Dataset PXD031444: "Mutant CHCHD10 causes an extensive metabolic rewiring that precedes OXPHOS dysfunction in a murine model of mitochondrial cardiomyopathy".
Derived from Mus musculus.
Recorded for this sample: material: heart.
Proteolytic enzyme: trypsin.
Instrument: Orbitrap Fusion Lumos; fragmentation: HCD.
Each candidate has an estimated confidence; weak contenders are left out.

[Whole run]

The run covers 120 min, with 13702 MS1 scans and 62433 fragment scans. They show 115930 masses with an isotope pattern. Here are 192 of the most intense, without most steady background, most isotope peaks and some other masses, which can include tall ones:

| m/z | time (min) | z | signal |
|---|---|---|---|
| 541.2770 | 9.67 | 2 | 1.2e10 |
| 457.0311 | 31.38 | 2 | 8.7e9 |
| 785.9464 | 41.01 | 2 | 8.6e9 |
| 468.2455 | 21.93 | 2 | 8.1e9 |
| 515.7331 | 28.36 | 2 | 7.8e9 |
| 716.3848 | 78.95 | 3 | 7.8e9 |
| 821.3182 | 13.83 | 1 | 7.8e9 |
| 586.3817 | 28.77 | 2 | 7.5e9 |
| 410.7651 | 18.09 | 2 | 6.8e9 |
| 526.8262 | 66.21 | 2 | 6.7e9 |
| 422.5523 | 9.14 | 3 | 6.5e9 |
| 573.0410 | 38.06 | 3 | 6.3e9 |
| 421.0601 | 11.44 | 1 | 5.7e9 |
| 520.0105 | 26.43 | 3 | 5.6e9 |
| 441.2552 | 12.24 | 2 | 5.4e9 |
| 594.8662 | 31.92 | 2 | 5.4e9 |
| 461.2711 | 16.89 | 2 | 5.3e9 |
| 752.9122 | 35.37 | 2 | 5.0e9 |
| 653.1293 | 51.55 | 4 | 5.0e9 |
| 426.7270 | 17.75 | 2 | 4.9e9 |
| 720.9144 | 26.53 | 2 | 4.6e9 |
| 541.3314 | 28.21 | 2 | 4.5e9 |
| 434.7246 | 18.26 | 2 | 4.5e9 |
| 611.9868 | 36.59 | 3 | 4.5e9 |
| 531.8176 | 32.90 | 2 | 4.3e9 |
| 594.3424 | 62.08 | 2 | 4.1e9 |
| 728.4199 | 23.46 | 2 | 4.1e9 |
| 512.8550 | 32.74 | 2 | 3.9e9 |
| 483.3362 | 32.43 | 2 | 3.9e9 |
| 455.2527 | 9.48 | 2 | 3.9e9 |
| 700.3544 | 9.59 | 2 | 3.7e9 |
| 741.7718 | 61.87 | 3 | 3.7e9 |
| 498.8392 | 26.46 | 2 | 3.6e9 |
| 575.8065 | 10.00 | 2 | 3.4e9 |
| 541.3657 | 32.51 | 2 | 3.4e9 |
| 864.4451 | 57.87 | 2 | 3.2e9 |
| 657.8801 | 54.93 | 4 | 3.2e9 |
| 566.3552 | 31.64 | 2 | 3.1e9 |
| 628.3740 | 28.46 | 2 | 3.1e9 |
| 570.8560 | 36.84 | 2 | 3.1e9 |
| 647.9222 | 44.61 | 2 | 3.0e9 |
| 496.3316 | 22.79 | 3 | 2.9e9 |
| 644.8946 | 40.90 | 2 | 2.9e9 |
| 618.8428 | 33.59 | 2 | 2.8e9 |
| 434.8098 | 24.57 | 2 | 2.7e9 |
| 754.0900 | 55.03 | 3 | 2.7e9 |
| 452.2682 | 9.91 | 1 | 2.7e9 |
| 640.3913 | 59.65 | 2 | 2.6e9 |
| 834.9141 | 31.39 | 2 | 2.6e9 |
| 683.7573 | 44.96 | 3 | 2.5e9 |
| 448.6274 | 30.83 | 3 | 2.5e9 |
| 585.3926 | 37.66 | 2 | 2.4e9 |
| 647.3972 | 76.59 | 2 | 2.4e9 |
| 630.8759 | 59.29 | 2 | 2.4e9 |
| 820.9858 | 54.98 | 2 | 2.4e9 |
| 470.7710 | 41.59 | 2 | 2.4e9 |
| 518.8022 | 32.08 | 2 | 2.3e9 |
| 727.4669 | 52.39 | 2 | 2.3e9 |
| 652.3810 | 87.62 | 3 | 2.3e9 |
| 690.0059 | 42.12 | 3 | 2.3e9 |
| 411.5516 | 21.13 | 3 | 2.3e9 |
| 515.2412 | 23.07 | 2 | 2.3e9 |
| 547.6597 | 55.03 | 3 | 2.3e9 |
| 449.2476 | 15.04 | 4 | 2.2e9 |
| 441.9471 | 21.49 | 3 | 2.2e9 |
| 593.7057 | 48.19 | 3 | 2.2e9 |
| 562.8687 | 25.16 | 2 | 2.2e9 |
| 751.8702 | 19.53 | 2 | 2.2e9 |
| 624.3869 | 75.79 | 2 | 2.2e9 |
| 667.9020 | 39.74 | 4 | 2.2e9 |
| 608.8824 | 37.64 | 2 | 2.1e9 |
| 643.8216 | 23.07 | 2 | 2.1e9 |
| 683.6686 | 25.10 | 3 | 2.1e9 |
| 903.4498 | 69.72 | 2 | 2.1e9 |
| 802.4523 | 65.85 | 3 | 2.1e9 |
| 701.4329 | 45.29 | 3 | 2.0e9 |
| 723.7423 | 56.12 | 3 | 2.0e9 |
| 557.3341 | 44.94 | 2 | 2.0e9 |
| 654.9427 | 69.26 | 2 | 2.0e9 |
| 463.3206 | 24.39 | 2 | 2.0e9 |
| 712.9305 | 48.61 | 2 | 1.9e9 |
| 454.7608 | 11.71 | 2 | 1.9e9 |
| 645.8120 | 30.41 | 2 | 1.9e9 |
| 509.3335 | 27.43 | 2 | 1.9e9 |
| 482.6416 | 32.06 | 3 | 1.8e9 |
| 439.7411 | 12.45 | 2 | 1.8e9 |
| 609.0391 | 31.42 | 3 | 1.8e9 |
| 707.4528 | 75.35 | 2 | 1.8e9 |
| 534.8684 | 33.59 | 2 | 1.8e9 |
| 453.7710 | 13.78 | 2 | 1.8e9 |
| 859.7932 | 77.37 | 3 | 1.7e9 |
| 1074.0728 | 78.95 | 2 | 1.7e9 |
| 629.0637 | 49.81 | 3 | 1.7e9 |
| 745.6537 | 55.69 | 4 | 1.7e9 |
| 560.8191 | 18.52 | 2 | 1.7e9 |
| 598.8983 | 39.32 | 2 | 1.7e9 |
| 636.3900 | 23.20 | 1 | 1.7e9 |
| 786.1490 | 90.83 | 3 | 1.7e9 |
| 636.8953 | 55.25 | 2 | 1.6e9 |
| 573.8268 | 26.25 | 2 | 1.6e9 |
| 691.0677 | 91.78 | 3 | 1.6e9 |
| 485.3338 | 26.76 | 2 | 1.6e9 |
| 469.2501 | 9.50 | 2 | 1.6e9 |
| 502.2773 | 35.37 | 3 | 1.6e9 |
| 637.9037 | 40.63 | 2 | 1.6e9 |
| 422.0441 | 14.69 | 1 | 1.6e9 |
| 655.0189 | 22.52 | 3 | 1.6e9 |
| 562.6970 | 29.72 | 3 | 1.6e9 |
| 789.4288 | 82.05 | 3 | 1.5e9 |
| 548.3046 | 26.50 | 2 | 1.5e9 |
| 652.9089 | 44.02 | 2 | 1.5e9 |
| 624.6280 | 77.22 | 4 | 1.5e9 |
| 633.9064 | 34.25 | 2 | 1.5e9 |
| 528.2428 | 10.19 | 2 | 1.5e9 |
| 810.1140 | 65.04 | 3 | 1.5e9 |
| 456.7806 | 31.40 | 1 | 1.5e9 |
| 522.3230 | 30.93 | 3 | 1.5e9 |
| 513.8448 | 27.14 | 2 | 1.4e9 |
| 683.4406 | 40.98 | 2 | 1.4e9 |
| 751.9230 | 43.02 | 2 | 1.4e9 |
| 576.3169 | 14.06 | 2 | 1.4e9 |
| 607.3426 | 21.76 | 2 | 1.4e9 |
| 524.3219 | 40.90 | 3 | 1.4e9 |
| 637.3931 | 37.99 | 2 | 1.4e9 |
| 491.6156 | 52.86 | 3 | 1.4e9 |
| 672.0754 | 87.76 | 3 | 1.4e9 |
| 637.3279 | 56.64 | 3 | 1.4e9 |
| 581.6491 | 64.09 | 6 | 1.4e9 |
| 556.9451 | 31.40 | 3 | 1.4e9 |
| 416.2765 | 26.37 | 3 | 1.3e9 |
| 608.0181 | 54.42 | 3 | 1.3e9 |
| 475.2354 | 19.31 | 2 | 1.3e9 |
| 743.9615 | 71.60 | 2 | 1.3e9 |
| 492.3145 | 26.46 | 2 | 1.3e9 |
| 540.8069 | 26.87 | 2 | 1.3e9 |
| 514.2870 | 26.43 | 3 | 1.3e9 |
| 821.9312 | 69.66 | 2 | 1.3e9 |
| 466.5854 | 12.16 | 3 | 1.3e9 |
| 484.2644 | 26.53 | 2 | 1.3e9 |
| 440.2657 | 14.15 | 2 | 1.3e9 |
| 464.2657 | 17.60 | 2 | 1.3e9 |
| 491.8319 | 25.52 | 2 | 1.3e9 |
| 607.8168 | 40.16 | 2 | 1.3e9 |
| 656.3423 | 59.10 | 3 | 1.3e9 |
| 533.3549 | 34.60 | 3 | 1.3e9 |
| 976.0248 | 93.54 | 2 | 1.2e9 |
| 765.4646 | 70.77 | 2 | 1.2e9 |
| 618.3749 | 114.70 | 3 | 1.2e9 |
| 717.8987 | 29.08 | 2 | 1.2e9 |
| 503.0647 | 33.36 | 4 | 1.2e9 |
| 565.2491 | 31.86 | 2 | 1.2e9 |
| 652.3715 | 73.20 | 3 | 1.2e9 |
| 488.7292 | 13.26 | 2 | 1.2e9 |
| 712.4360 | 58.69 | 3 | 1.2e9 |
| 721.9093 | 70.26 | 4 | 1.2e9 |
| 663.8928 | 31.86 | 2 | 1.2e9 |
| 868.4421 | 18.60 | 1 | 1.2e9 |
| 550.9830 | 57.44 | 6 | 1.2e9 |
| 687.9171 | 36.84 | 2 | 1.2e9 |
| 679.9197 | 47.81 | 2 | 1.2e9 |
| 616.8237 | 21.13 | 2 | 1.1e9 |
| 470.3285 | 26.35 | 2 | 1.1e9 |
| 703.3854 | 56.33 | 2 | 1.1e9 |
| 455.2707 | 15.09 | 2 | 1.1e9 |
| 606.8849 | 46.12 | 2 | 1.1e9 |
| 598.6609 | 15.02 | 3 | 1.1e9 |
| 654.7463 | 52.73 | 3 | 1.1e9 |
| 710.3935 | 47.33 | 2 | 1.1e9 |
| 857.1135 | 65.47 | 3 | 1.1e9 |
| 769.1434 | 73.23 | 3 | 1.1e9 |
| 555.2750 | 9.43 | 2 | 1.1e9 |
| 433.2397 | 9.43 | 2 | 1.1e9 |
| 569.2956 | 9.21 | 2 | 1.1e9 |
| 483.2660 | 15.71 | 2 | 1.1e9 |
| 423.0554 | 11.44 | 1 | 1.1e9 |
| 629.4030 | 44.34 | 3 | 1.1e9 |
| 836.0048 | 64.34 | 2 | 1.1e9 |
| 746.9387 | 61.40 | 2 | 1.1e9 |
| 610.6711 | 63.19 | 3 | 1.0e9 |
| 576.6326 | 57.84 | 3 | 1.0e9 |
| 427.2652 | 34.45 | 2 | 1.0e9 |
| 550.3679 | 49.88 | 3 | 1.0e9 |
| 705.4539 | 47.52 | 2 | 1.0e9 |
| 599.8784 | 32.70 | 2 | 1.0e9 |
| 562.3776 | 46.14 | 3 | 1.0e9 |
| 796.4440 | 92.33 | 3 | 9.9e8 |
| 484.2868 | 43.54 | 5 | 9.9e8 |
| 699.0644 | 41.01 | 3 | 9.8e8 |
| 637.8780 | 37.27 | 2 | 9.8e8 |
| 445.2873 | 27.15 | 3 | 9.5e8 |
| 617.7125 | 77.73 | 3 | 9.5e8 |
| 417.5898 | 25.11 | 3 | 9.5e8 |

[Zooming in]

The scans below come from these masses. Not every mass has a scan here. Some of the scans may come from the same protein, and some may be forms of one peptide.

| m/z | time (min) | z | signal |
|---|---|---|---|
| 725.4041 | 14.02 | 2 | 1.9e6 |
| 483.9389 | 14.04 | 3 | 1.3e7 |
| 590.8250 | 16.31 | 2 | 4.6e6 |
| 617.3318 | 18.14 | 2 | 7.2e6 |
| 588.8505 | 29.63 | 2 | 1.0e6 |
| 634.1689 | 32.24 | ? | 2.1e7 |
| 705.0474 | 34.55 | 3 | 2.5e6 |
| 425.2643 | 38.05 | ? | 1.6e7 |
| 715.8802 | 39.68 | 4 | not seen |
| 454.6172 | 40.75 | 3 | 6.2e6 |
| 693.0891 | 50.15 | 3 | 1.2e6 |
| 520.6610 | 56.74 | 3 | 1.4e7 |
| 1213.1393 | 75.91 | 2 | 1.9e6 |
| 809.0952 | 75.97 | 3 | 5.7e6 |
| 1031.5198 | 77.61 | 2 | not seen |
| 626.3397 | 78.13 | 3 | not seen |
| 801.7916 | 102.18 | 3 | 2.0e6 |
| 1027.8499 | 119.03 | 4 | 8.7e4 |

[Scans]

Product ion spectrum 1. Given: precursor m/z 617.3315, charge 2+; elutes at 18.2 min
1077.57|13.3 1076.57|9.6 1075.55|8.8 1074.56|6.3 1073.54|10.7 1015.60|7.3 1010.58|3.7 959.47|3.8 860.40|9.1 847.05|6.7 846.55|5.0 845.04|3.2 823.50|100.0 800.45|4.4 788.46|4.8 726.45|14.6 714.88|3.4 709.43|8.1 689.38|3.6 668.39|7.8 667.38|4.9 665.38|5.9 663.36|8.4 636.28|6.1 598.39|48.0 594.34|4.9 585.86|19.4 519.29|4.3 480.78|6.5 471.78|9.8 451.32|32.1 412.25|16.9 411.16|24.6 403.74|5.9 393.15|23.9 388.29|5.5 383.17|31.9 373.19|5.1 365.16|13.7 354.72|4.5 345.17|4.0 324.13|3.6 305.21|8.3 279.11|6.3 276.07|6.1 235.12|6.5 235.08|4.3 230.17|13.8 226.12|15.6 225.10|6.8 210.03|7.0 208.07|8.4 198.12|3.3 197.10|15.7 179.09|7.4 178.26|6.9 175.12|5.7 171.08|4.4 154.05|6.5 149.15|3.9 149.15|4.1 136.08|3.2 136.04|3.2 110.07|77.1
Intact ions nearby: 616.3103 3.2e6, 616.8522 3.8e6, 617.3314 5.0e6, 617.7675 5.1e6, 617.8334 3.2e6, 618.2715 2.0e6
Peptide: DASHPQFK[+304.2071]
ID confidence: 0.99
Marked peaks: 823.50 (y4) | 110.07 (Imm-H) | 598.39 (y2) | 451.32 (y1) | 383.17 (b7-H2O 2+) | 411.16 (b4) | 393.15 (b4-H2O) | 412.25 (y4 2+) | 197.10 (internal SH-CO) | 226.12 (internal PQ) | 726.45 (y3) | 305.21 (cleaved tag) | 709.43 (y3-NH3) | 225.10 (internal SH) | 235.12 (internal HP) | 480.78 (y5 2+) | 636.28 (b6) | 403.74 (y4-NH3 2+) | 373.19 (internal PQF) | 198.12 (internal PQ-CO)

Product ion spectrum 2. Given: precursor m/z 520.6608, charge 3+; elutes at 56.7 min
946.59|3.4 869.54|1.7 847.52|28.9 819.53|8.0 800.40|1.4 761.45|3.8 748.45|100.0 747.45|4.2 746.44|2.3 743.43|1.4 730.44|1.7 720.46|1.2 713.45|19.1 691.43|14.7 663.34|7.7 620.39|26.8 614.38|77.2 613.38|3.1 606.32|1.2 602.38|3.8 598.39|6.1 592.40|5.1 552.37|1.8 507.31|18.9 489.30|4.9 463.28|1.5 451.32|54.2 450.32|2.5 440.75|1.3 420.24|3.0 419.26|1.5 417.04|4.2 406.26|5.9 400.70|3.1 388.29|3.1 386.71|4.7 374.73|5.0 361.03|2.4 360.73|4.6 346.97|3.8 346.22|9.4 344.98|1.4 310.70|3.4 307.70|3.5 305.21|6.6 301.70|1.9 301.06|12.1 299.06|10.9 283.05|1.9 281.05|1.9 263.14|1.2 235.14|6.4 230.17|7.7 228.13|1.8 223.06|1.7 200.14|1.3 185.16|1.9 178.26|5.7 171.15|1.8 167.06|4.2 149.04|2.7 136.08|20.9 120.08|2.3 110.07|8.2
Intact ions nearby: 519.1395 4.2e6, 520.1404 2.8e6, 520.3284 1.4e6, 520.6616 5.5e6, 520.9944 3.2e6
Peptide: [+304.2071]-TITLNVYK[+304.2071]
ID confidence: 0.70
Close rivals: [+304.2071]-TTILNVYK[+304.2071] [0.25]
Two adjacent residues could be the other way round.
Marked peaks (best match): 614.38 (y2) | 451.32 (y1) | 847.52 (b5) | 620.39 (b3) | 136.08 (Imm-Y) | 713.45 (y3) | 819.53 (a5) | 305.21 (cleaved tag) | 235.14 (internal VY-CO) | 406.26 (b1) | 592.40 (a3) | 602.38 (b3-H2O) | 307.70 (y2 2+) | 946.59 (b6) | 228.13 (internal LN) | 200.14 (internal LN-CO) | 263.14 (internal VY)

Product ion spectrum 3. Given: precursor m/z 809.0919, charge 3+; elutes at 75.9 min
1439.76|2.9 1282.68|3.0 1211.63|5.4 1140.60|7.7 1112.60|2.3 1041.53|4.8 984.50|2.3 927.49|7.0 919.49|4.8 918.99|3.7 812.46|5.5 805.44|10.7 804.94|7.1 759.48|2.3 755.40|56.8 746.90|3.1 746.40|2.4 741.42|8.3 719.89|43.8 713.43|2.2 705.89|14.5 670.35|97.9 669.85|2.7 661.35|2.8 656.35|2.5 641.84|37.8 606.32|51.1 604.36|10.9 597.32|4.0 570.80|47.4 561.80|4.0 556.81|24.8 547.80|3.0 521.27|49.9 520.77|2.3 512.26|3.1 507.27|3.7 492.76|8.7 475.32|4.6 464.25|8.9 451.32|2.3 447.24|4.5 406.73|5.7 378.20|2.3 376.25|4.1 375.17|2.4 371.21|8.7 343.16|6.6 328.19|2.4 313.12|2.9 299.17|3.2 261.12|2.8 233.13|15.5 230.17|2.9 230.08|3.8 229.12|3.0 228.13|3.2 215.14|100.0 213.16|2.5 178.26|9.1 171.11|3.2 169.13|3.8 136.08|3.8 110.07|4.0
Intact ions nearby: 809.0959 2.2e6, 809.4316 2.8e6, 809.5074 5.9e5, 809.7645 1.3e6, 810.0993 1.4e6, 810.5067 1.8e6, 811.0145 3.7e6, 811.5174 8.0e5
Peptide: [+304.2071]-AVEHADGGVAAGVAVLDNPYPV
ID confidence: 0.90
Marked peaks: 215.14 (y2) | 670.35 (b12 2+) | 755.40 (b14 2+) | 606.32 (b10 2+) | 521.27 (b8 2+) | 570.80 (b9 2+) | 719.89 (b13 2+) | 641.84 (b11 2+) | 233.13 (internal PY-CO) | 604.36 (b3) | 805.44 (b15 2+ M+1) | 464.25 (b6 2+) | 492.76 (b7 2+) | 371.21 (b4 2+) | 741.42 (b4) | 1140.60 (b9) | 804.94 (b15 2+) | 927.49 (b6) | 343.16 (internal LDN) | 406.73 (b5 2+) | 812.46 (b5) | 1211.63 (b10) | 1041.53 (b8) | 919.49 (b17 2+ M+1) | 475.32 (b2) | 376.25 (b1) | 110.07 (Imm-H) | 597.32 (b10-H2O 2+) | 561.80 (b9-H2O 2+) | 136.08 (Imm-Y) | 230.08 (internal DN) | 918.99 (b17 2+) | 299.17 (internal GVAA) | 171.11 (internal VA) | 228.13 (internal GVA) | 512.26 (b8-H2O 2+) | 746.90 (b14-H2O 2+ M+1) | 229.12 (internal VE) | 1282.68 (b11) | 661.35 (b12-H2O 2+) | 261.12 (internal PY) | 213.16 (internal VL) | 375.17 (internal NPY) | 328.19 (internal VLD) | 746.40 (b14-H2O 2+) | 984.50 (b7) | 378.20 (y3) | 1112.60 (a9) | 713.43 (a4)

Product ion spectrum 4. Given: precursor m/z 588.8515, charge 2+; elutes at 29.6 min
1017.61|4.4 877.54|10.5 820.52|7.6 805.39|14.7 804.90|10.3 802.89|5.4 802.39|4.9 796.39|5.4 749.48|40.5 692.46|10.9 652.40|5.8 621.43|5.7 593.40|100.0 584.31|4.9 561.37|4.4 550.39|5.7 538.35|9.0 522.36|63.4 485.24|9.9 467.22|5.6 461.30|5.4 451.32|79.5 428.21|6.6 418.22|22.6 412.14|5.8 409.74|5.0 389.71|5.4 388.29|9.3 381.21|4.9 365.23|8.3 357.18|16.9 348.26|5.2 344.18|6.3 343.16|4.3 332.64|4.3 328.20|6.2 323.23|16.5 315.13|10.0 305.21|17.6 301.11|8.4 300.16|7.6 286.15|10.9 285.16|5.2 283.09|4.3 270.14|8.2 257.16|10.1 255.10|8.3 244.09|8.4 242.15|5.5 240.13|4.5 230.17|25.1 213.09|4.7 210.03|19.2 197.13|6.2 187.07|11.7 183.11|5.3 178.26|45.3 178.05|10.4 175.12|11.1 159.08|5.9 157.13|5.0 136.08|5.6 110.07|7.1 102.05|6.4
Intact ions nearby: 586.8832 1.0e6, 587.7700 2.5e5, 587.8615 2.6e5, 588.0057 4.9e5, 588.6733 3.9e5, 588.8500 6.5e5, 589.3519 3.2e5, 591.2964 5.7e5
Peptide: DALGAGVAAK[+304.2071]
ID confidence: 0.99
Marked peaks: 593.40 (y3) | 451.32 (y1) | 522.36 (y2) | 749.48 (y5) | 305.21 (cleaved tag) | 357.18 (b4) | 187.07 (b2) | 692.46 (y4) | 877.54 (y7) | 485.24 (b6) | 300.16 (b3) | 820.52 (y6) | 428.21 (b5) | 159.08 (a2) | 467.22 (b6-H2O) | 242.15 (internal ALG) | 285.16 (internal GAGV) | 584.31 (b7)

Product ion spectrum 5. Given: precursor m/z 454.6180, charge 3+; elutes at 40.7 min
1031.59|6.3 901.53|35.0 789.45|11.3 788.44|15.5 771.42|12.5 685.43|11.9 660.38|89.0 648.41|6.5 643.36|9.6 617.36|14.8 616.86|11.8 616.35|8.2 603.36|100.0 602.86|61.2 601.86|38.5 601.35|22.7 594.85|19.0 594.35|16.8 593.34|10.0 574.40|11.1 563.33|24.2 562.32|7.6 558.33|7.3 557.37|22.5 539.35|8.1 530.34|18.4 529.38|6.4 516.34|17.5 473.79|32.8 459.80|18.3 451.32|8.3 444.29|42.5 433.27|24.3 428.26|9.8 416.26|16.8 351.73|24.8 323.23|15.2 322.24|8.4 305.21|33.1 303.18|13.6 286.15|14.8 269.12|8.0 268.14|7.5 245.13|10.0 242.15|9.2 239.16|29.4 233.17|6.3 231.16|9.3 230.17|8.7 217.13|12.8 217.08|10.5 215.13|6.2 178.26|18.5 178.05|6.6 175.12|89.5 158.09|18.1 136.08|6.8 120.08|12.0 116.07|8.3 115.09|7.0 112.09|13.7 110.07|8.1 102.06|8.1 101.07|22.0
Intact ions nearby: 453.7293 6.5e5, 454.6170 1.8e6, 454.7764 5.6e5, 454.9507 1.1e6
Peptide: [+304.2071]-RLQPFLQR
ID confidence: 0.99
Marked peaks: 175.12 (y1) | 660.38 (y5) | 901.53 (y7) | 305.21 (cleaved tag) | 473.79 (b5 2+) | 351.73 (b3 2+) | 563.33 (y4) | 557.37 (b2-NH3) | 101.07 (Imm-Q) | 530.34 (b6 2+) | 158.09 (y1-NH3) | 416.26 (y3) | 788.44 (y6) | 286.15 (y2-NH3) | 112.09 (Imm-R-NH3) | 303.18 (y2) | 771.42 (y6-NH3) | 120.08 (Imm-F) | 685.43 (b3-NH3) | 574.40 (b2) | 643.36 (y5-NH3) | 231.16 (b1 2+)

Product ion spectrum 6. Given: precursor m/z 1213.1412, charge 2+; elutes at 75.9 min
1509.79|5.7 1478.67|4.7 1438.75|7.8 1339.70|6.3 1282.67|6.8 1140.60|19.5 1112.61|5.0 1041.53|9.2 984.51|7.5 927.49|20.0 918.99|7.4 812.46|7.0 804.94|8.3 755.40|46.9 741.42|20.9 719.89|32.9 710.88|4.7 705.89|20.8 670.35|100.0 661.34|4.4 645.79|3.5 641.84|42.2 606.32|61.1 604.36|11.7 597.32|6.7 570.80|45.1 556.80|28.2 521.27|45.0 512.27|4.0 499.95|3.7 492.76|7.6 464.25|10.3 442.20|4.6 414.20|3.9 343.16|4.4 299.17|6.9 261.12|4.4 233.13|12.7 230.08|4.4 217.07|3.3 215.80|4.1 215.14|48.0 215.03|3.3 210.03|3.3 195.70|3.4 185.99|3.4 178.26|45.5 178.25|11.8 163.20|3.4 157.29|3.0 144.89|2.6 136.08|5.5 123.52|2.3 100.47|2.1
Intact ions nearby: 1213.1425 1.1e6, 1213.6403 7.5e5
The same neutral mass as scan 3, in a different charge state and at about the same time. Shared peaks include that scan's b11, b11 2+, b12 2+, b13 2+, b14 2+, b15 2+, b17 2+ and y2.
Peptide: [+304.2071]-AVEHADGGVAAGVAVLDNPYPV
ID confidence: 0.99
Marked peaks: 670.35 (b12 2+) | 215.14 (y2) | 755.40 (b14 2+) | 641.84 (b11 2+) | 719.89 (b13 2+) | 741.42 (b4) | 927.49 (b6) | 1140.60 (b9) | 233.13 (internal PY-CO) | 604.36 (b3) | 1041.53 (b8) | 804.94 (b15 2+) | 1438.75 (b13) | 984.51 (b7) | 918.99 (b17 2+) | 812.46 (b5) | 299.17 (internal GVAA) | 1282.67 (b11) | 1339.70 (b12) | 1509.79 (b14) | 136.08 (Imm-Y) | 1112.61 (a9) | 710.88 (b13-H2O 2+) | 661.34 (b12-H2O 2+) | 261.12 (internal PY) | 343.16 (internal LDN) | 230.08 (internal DN)

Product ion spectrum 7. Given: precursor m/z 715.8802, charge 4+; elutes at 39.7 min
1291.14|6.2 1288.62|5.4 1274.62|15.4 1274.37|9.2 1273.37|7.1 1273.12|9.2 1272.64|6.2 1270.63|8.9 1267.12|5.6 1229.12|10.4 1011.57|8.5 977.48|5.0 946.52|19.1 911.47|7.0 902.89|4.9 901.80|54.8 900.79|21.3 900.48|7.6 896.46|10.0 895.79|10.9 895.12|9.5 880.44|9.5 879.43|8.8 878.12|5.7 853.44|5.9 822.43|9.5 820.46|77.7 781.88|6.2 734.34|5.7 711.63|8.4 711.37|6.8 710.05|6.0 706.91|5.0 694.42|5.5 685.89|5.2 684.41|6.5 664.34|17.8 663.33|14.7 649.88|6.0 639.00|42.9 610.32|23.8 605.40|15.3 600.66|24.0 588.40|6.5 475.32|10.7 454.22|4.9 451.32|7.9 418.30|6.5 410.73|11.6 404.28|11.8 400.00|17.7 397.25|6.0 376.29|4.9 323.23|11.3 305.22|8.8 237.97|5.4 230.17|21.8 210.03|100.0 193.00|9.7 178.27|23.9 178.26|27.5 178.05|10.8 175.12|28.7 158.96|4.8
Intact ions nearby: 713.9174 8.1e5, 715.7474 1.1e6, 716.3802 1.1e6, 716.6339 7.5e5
Peptide: [+304.2071]-VALENDDRSEEEK[+304.2071]YTAVQR
ID confidence: 0.99
Marked peaks: 639.00 (y13 3+) | 175.12 (y1) | 600.66 (y12 3+) | 946.52 (b6) | 404.28 (b1) | 475.32 (b2) | 1229.12 (y18 2+) | 822.43 (y11 2+) | 305.22 (cleaved tag) | 711.63 (precursor-NH3 4+) | 900.48 (y12 2+) | 711.37 (precursor-H2O 4+) | 588.40 (b3) | 781.88 (b11 2+) | 649.88 (y8 2+) | 853.44 (b17 3+) | 376.29 (a1)

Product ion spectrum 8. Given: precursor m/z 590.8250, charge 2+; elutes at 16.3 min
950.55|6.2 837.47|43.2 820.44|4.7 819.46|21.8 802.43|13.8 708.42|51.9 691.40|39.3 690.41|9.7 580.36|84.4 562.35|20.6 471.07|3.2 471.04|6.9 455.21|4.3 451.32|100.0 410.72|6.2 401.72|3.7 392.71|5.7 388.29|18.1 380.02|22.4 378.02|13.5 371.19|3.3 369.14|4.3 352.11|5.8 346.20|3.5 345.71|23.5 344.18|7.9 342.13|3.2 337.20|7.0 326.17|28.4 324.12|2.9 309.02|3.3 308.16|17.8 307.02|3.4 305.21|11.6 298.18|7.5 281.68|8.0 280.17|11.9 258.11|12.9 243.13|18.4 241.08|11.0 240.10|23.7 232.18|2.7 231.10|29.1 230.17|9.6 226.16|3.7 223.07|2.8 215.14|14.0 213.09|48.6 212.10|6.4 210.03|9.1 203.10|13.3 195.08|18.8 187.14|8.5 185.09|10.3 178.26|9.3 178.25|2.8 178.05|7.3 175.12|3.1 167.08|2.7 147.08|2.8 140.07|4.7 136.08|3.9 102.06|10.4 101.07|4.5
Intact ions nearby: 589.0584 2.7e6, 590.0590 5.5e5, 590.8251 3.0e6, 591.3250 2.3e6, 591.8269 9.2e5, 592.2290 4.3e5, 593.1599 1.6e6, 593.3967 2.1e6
Peptide: ETIEQEK[+304.2071]
ID confidence: 0.99
Marked peaks: 451.32 (y1) | 580.36 (y2) | 708.42 (y3) | 213.09 (b2-H2O) | 837.47 (y4) | 691.40 (y3-NH3) | 231.10 (b2) | 326.17 (b3-H2O) | 240.10 (internal EQ-H2O) | 819.46 (y4-H2O) | 562.35 (y2-H2O) | 243.13 (internal IE) | 215.14 (internal TI) | 203.10 (a2) | 258.11 (internal EQ) | 305.21 (cleaved tag) | 102.06 (a1) | 690.41 (y3-H2O) | 187.14 (internal TI-CO) | 344.18 (b3) | 950.55 (y5) | 410.72 (y4-NH3 2+) | 820.44 (y4-NH3) | 101.07 (Imm-Q) | 455.21 (b4-H2O) | 371.19 (internal IEQ)

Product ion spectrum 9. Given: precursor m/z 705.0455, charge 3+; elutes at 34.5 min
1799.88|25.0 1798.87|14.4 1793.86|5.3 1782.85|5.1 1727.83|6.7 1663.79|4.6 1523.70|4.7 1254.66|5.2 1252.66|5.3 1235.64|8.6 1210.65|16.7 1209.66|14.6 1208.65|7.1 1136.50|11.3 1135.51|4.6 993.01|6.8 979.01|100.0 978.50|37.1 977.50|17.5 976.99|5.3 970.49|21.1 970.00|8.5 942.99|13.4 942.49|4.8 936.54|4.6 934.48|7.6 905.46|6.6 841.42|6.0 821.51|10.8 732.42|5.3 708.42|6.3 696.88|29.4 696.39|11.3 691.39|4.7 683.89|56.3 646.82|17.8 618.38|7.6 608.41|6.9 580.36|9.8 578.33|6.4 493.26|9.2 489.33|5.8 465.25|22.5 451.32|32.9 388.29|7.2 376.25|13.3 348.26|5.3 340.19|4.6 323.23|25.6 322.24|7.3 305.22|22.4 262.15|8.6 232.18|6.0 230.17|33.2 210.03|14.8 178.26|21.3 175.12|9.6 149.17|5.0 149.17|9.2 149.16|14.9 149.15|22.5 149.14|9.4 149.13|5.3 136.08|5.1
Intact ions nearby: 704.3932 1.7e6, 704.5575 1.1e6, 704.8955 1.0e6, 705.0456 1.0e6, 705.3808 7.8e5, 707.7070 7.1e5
Peptide: [+304.2071]-ALENC[+57.0215]REDLQEK[+304.2071]
ID confidence: 0.90
Marked peaks: 451.32 (y1) | 305.22 (cleaved tag) | 646.82 (b8 2+) | 376.25 (b1) | 821.51 (y4) | 580.36 (y2) | 618.38 (b3) | 708.42 (y3) | 489.33 (b2) | 732.42 (b4) | 348.26 (a1) | 691.39 (y3-NH3) | 936.54 (y5)

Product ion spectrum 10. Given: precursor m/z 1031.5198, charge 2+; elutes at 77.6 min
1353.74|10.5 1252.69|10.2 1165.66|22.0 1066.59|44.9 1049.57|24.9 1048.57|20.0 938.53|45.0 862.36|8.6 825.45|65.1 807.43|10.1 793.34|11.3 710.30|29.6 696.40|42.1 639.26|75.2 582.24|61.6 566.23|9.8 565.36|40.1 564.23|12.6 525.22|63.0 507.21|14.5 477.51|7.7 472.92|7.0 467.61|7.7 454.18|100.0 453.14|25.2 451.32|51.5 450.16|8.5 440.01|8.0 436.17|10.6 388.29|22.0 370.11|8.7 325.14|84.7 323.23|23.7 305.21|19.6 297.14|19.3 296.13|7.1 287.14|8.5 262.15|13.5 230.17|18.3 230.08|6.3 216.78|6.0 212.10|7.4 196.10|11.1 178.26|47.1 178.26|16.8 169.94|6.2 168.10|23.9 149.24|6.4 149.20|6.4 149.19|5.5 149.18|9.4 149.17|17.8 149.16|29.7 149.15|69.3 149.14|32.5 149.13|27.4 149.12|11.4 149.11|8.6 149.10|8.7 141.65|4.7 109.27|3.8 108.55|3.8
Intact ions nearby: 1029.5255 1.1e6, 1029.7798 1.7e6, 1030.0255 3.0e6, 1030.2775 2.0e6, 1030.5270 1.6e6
Peptide: [+304.2071]-QSSPRMGQPGPGSMPSR selected as M+1
ID confidence: 0.60
Marked peaks: 1049.57 (b7 M+1) | 1048.57 (b7) | 305.21 (cleaved tag) | 262.15 (y2)

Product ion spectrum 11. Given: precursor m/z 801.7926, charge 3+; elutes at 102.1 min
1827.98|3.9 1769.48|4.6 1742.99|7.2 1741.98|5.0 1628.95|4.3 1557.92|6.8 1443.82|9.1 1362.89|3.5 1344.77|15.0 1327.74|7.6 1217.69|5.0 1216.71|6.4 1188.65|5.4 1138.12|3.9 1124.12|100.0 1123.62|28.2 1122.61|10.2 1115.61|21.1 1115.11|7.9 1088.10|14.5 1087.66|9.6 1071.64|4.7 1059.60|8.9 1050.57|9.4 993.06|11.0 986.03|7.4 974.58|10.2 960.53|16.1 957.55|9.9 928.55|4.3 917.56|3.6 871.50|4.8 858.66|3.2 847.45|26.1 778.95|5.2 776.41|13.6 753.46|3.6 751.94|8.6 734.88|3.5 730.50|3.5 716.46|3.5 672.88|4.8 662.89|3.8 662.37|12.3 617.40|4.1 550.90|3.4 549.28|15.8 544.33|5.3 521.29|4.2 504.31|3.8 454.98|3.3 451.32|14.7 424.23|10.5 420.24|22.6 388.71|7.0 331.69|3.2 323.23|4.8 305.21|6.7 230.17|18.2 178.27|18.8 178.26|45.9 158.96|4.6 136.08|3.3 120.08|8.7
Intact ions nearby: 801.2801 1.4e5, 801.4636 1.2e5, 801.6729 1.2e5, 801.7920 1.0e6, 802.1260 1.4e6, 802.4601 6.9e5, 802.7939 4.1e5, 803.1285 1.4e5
Peptide: [+304.2071]-DEINALVQELGFYRK[+304.2071]
ID confidence: 0.99
Marked peaks: 847.45 (b5) | 420.24 (b1) | 960.53 (b6) | 549.28 (b2) | 1344.77 (y8) | 451.32 (y1) | 776.41 (b4) | 662.37 (b3) | 974.58 (y5) | 957.55 (y5-NH3) | 1087.66 (y6) | 1443.82 (y9) | 1059.60 (b7) | 120.08 (Imm-F) | 1327.74 (y8-NH3) | 1742.99 (y12 M+1) | 305.21 (cleaved tag) | 1216.71 (y7) | 544.33 (y6 2+) | 778.95 (y10 2+) | 1741.98 (y12) | 871.50 (y12 2+) | 672.88 (y8 2+) | 521.29 (a2) | 917.56 (y4) | 753.46 (y3-NH3) | 136.08 (Imm-Y)

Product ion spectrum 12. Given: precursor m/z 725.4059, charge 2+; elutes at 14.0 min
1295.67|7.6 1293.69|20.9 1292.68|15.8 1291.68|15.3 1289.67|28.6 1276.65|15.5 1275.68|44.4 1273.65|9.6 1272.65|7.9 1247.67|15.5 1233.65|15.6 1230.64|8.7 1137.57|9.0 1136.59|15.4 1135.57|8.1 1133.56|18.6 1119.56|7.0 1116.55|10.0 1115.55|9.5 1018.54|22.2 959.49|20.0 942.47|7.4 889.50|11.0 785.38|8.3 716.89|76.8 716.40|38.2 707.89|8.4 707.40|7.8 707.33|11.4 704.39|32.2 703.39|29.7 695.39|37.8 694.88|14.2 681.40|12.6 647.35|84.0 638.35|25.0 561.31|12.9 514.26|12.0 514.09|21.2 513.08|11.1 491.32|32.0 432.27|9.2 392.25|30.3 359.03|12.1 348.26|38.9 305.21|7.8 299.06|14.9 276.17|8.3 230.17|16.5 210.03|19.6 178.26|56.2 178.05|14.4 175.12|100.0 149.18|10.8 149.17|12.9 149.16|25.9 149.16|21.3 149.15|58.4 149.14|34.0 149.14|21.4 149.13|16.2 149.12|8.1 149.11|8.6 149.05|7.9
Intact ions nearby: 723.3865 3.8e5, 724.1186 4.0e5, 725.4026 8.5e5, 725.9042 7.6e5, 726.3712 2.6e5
Peptide: [+304.2071]-SVPTAEETRR
ID confidence: 0.90
Marked peaks: 175.12 (y1) | 716.89 (precursor-NH3 2+) | 1275.68 (b9) | 716.40 (precursor-H2O 2+) | 491.32 (b2) | 392.25 (b1) | 638.35 (b9 2+) | 1018.54 (b7) | 959.49 (y8) | 561.31 (y4) | 889.50 (b6) | 432.27 (y3) | 305.21 (cleaved tag) | 942.47 (y8-NH3)

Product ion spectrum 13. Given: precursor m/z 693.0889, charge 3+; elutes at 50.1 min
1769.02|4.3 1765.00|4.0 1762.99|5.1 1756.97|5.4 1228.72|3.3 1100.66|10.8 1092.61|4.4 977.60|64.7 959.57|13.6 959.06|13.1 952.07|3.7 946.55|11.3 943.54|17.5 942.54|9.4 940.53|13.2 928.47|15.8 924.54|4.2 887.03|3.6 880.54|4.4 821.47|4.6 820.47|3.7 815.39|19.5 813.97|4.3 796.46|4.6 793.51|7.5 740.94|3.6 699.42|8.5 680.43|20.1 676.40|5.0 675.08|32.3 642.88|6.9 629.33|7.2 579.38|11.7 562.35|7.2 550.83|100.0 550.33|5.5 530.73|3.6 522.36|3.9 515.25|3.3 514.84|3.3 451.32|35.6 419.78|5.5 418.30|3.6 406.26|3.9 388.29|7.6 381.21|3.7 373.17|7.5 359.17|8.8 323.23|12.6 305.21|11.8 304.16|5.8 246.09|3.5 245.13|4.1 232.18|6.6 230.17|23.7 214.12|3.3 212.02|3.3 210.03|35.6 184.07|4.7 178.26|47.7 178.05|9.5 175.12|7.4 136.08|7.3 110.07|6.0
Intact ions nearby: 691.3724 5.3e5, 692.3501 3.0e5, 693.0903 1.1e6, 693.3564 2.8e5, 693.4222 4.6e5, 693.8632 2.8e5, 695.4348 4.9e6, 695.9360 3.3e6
Peptide: [+304.2071]-TK[+304.2071]FDPSLTQK[+304.2071]
ID confidence: 0.99
Marked peaks: 550.83 (b4 2+) | 977.60 (y6) | 451.32 (y1) | 680.43 (y3) | 305.21 (cleaved tag) | 579.38 (y2) | 1100.66 (b4) | 699.42 (b7 2+) | 793.51 (y4) | 562.35 (y2-NH3) | 642.88 (b6 2+) | 419.78 (b2 2+) | 880.54 (y5) | 813.97 (b9 2+) | 406.26 (b1) | 740.94 (b8-H2O 2+)

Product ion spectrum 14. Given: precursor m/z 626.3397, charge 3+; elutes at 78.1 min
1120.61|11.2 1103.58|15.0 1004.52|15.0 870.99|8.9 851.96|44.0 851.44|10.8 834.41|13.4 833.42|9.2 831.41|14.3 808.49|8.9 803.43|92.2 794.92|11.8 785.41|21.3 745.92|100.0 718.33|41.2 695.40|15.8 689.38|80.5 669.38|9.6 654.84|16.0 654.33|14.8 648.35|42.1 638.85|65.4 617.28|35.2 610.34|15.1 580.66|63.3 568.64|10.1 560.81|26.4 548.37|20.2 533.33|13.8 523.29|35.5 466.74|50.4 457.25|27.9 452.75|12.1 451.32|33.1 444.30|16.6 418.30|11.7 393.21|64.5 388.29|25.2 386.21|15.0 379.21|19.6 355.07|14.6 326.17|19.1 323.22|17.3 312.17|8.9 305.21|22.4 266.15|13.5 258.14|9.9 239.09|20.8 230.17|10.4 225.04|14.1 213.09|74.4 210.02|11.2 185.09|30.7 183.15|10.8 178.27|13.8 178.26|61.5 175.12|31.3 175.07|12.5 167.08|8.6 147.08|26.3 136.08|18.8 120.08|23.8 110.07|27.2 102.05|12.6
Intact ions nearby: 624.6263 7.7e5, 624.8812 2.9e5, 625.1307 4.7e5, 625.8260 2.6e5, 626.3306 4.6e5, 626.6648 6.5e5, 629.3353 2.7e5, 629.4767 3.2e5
Peptide: unassigned

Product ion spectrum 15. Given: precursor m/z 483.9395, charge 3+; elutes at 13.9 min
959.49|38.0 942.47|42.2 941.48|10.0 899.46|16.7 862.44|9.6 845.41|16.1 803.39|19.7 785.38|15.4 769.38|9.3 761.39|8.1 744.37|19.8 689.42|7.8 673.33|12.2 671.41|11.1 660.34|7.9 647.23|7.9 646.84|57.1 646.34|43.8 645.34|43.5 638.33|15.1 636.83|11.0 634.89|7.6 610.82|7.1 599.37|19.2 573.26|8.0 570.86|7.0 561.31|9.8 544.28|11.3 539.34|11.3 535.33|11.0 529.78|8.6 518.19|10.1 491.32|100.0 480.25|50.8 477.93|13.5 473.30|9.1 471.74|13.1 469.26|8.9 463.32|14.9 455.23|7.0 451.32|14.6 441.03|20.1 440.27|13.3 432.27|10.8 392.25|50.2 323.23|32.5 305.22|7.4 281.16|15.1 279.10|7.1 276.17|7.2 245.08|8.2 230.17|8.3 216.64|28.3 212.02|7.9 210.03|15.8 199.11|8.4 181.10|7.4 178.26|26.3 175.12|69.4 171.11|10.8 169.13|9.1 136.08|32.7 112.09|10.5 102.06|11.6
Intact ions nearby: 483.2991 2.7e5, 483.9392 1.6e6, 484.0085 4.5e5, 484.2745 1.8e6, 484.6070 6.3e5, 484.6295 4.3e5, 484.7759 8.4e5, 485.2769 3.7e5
The same neutral mass as scan 12, at another charge and at about the same time. Shared peaks include that scan's b1, b2, y1, y3, y4 and y8.
Peptide: [+304.2071]-SVPTAEETRR
ID confidence: 0.99
Marked peaks: 491.32 (b2) | 175.12 (y1) | 480.25 (y8 2+) | 392.25 (b1) | 942.47 (y8-NH3) | 959.49 (y8) | 216.64 (y3 2+) | 744.37 (y6-NH3) | 845.41 (y7-NH3) | 281.16 (y4 2+) | 463.32 (a2) | 477.93 (precursor-H2O 3+) | 471.74 (y8-NH3 2+) | 673.33 (y5-NH3) | 102.06 (Imm-E) | 544.28 (y4-NH3) | 671.41 (b4-H2O) | 432.27 (y3) | 171.11 (internal PT-CO) | 112.09 (Imm-R-NH3) | 941.48 (y8-H2O) | 561.31 (y4) | 862.44 (y7) | 473.30 (b2-H2O) | 529.78 (y9 2+) | 199.11 (internal PT) | 761.39 (y6) | 689.42 (b4) | 181.10 (internal PT-H2O) | 305.22 (cleaved tag)

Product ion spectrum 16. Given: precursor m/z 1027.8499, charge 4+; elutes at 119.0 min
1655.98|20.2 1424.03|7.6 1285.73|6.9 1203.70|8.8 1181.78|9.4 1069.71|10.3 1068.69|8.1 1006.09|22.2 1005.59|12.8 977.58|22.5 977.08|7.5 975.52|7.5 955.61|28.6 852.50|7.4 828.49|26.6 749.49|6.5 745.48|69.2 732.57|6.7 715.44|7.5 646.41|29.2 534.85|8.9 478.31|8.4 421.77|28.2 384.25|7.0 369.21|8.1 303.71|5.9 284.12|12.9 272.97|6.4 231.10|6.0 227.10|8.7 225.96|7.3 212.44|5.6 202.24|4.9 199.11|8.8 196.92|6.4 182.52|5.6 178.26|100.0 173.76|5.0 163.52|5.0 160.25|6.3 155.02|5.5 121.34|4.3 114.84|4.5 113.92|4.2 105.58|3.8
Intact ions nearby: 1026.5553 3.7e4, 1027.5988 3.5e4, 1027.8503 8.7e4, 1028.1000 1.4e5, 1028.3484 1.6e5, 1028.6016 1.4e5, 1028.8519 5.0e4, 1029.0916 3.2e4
Peptide: [+304.2071]-LLDVPILLTEQYPEGLGPTVPELGAQGIRPVSK[+304.2071]
ID confidence: 0.90
Marked peaks: 745.48 (b4) | 646.41 (b3) | 955.61 (b6) | 828.49 (y13 2+) | 1006.09 (y17 2+ M+1) | 1655.98 (y13) | 284.12 (internal PEG) | 1005.59 (y17 2+) | 1181.78 (b8) | 1203.70 (y21 2+) | 1068.69 (b7) | 369.21 (internal LGPT) | 977.08 (y16 2+) | 715.44 (y11 2+)

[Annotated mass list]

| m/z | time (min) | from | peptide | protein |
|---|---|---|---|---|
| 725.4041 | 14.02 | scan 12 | [+304.2071]-SVPTAEETRR | Serpinf2 |
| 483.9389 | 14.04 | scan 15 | [+304.2071]-SVPTAEETRR | Serpinf2 |
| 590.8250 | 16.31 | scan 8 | ETIEQEK[+304.2071] | Tmsb10 (or a close relative) |
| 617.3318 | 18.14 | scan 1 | DASHPQFK[+304.2071] | Isoc2a |
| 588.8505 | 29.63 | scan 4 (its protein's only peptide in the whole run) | DALGAGVAAK[+304.2071] | Tfrc (rests on one peptide) |
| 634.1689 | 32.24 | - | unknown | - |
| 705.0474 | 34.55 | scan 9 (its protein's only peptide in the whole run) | [+304.2071]-ALENC[+57.0215]REDLQEK[+304.2071] | Cbr3 (rests on one peptide) |
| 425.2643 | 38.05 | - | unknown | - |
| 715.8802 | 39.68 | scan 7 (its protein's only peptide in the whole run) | [+304.2071]-VALENDDRSEEEK[+304.2071]YTAVQR | Atxn2 (rests on one peptide) |
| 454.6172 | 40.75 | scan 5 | [+304.2071]-RLQPFLQR | Bag6 |
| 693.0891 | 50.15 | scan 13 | [+304.2071]-TK[+304.2071]FDPSLTQK[+304.2071] | Serpinf2 |
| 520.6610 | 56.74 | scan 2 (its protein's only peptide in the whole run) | [+304.2071]-TITLNVYK[+304.2071] (uncertain) | Clec16a, if the peptide is right (rests on one peptide) |
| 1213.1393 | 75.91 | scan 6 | [+304.2071]-AVEHADGGVAAGVAVLDNPYPV | Gss |
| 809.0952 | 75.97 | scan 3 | [+304.2071]-AVEHADGGVAAGVAVLDNPYPV | Gss |
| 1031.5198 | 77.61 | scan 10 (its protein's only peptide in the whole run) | [+304.2071]-QSSPRMGQPGPGSMPSR selected as M+1 (uncertain) | Atxn2, if the peptide is right (rests on one peptide) |
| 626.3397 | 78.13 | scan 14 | unknown | - |
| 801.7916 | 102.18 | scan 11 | [+304.2071]-DEINALVQELGFYRK[+304.2071] | Selenom |
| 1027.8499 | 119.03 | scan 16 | [+304.2071]-LLDVPILLTEQYPEGLGPTVPELGAQGIRPVSK[+304.2071] | Isoc2a |

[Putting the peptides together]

- Scans 1 and 16: 2 peptides of Isochorismatase domain-containing protein 2A (Isoc2a, P85094). These scans cover residues 50-82 and 171-178 of its 206 residues.
- Scans 12, 13 and 15: 2 peptides of Alpha-2-antiplasmin (Serpinf2, Q61247). These scans cover residues 72-81 and 243-252 of its 491 residues.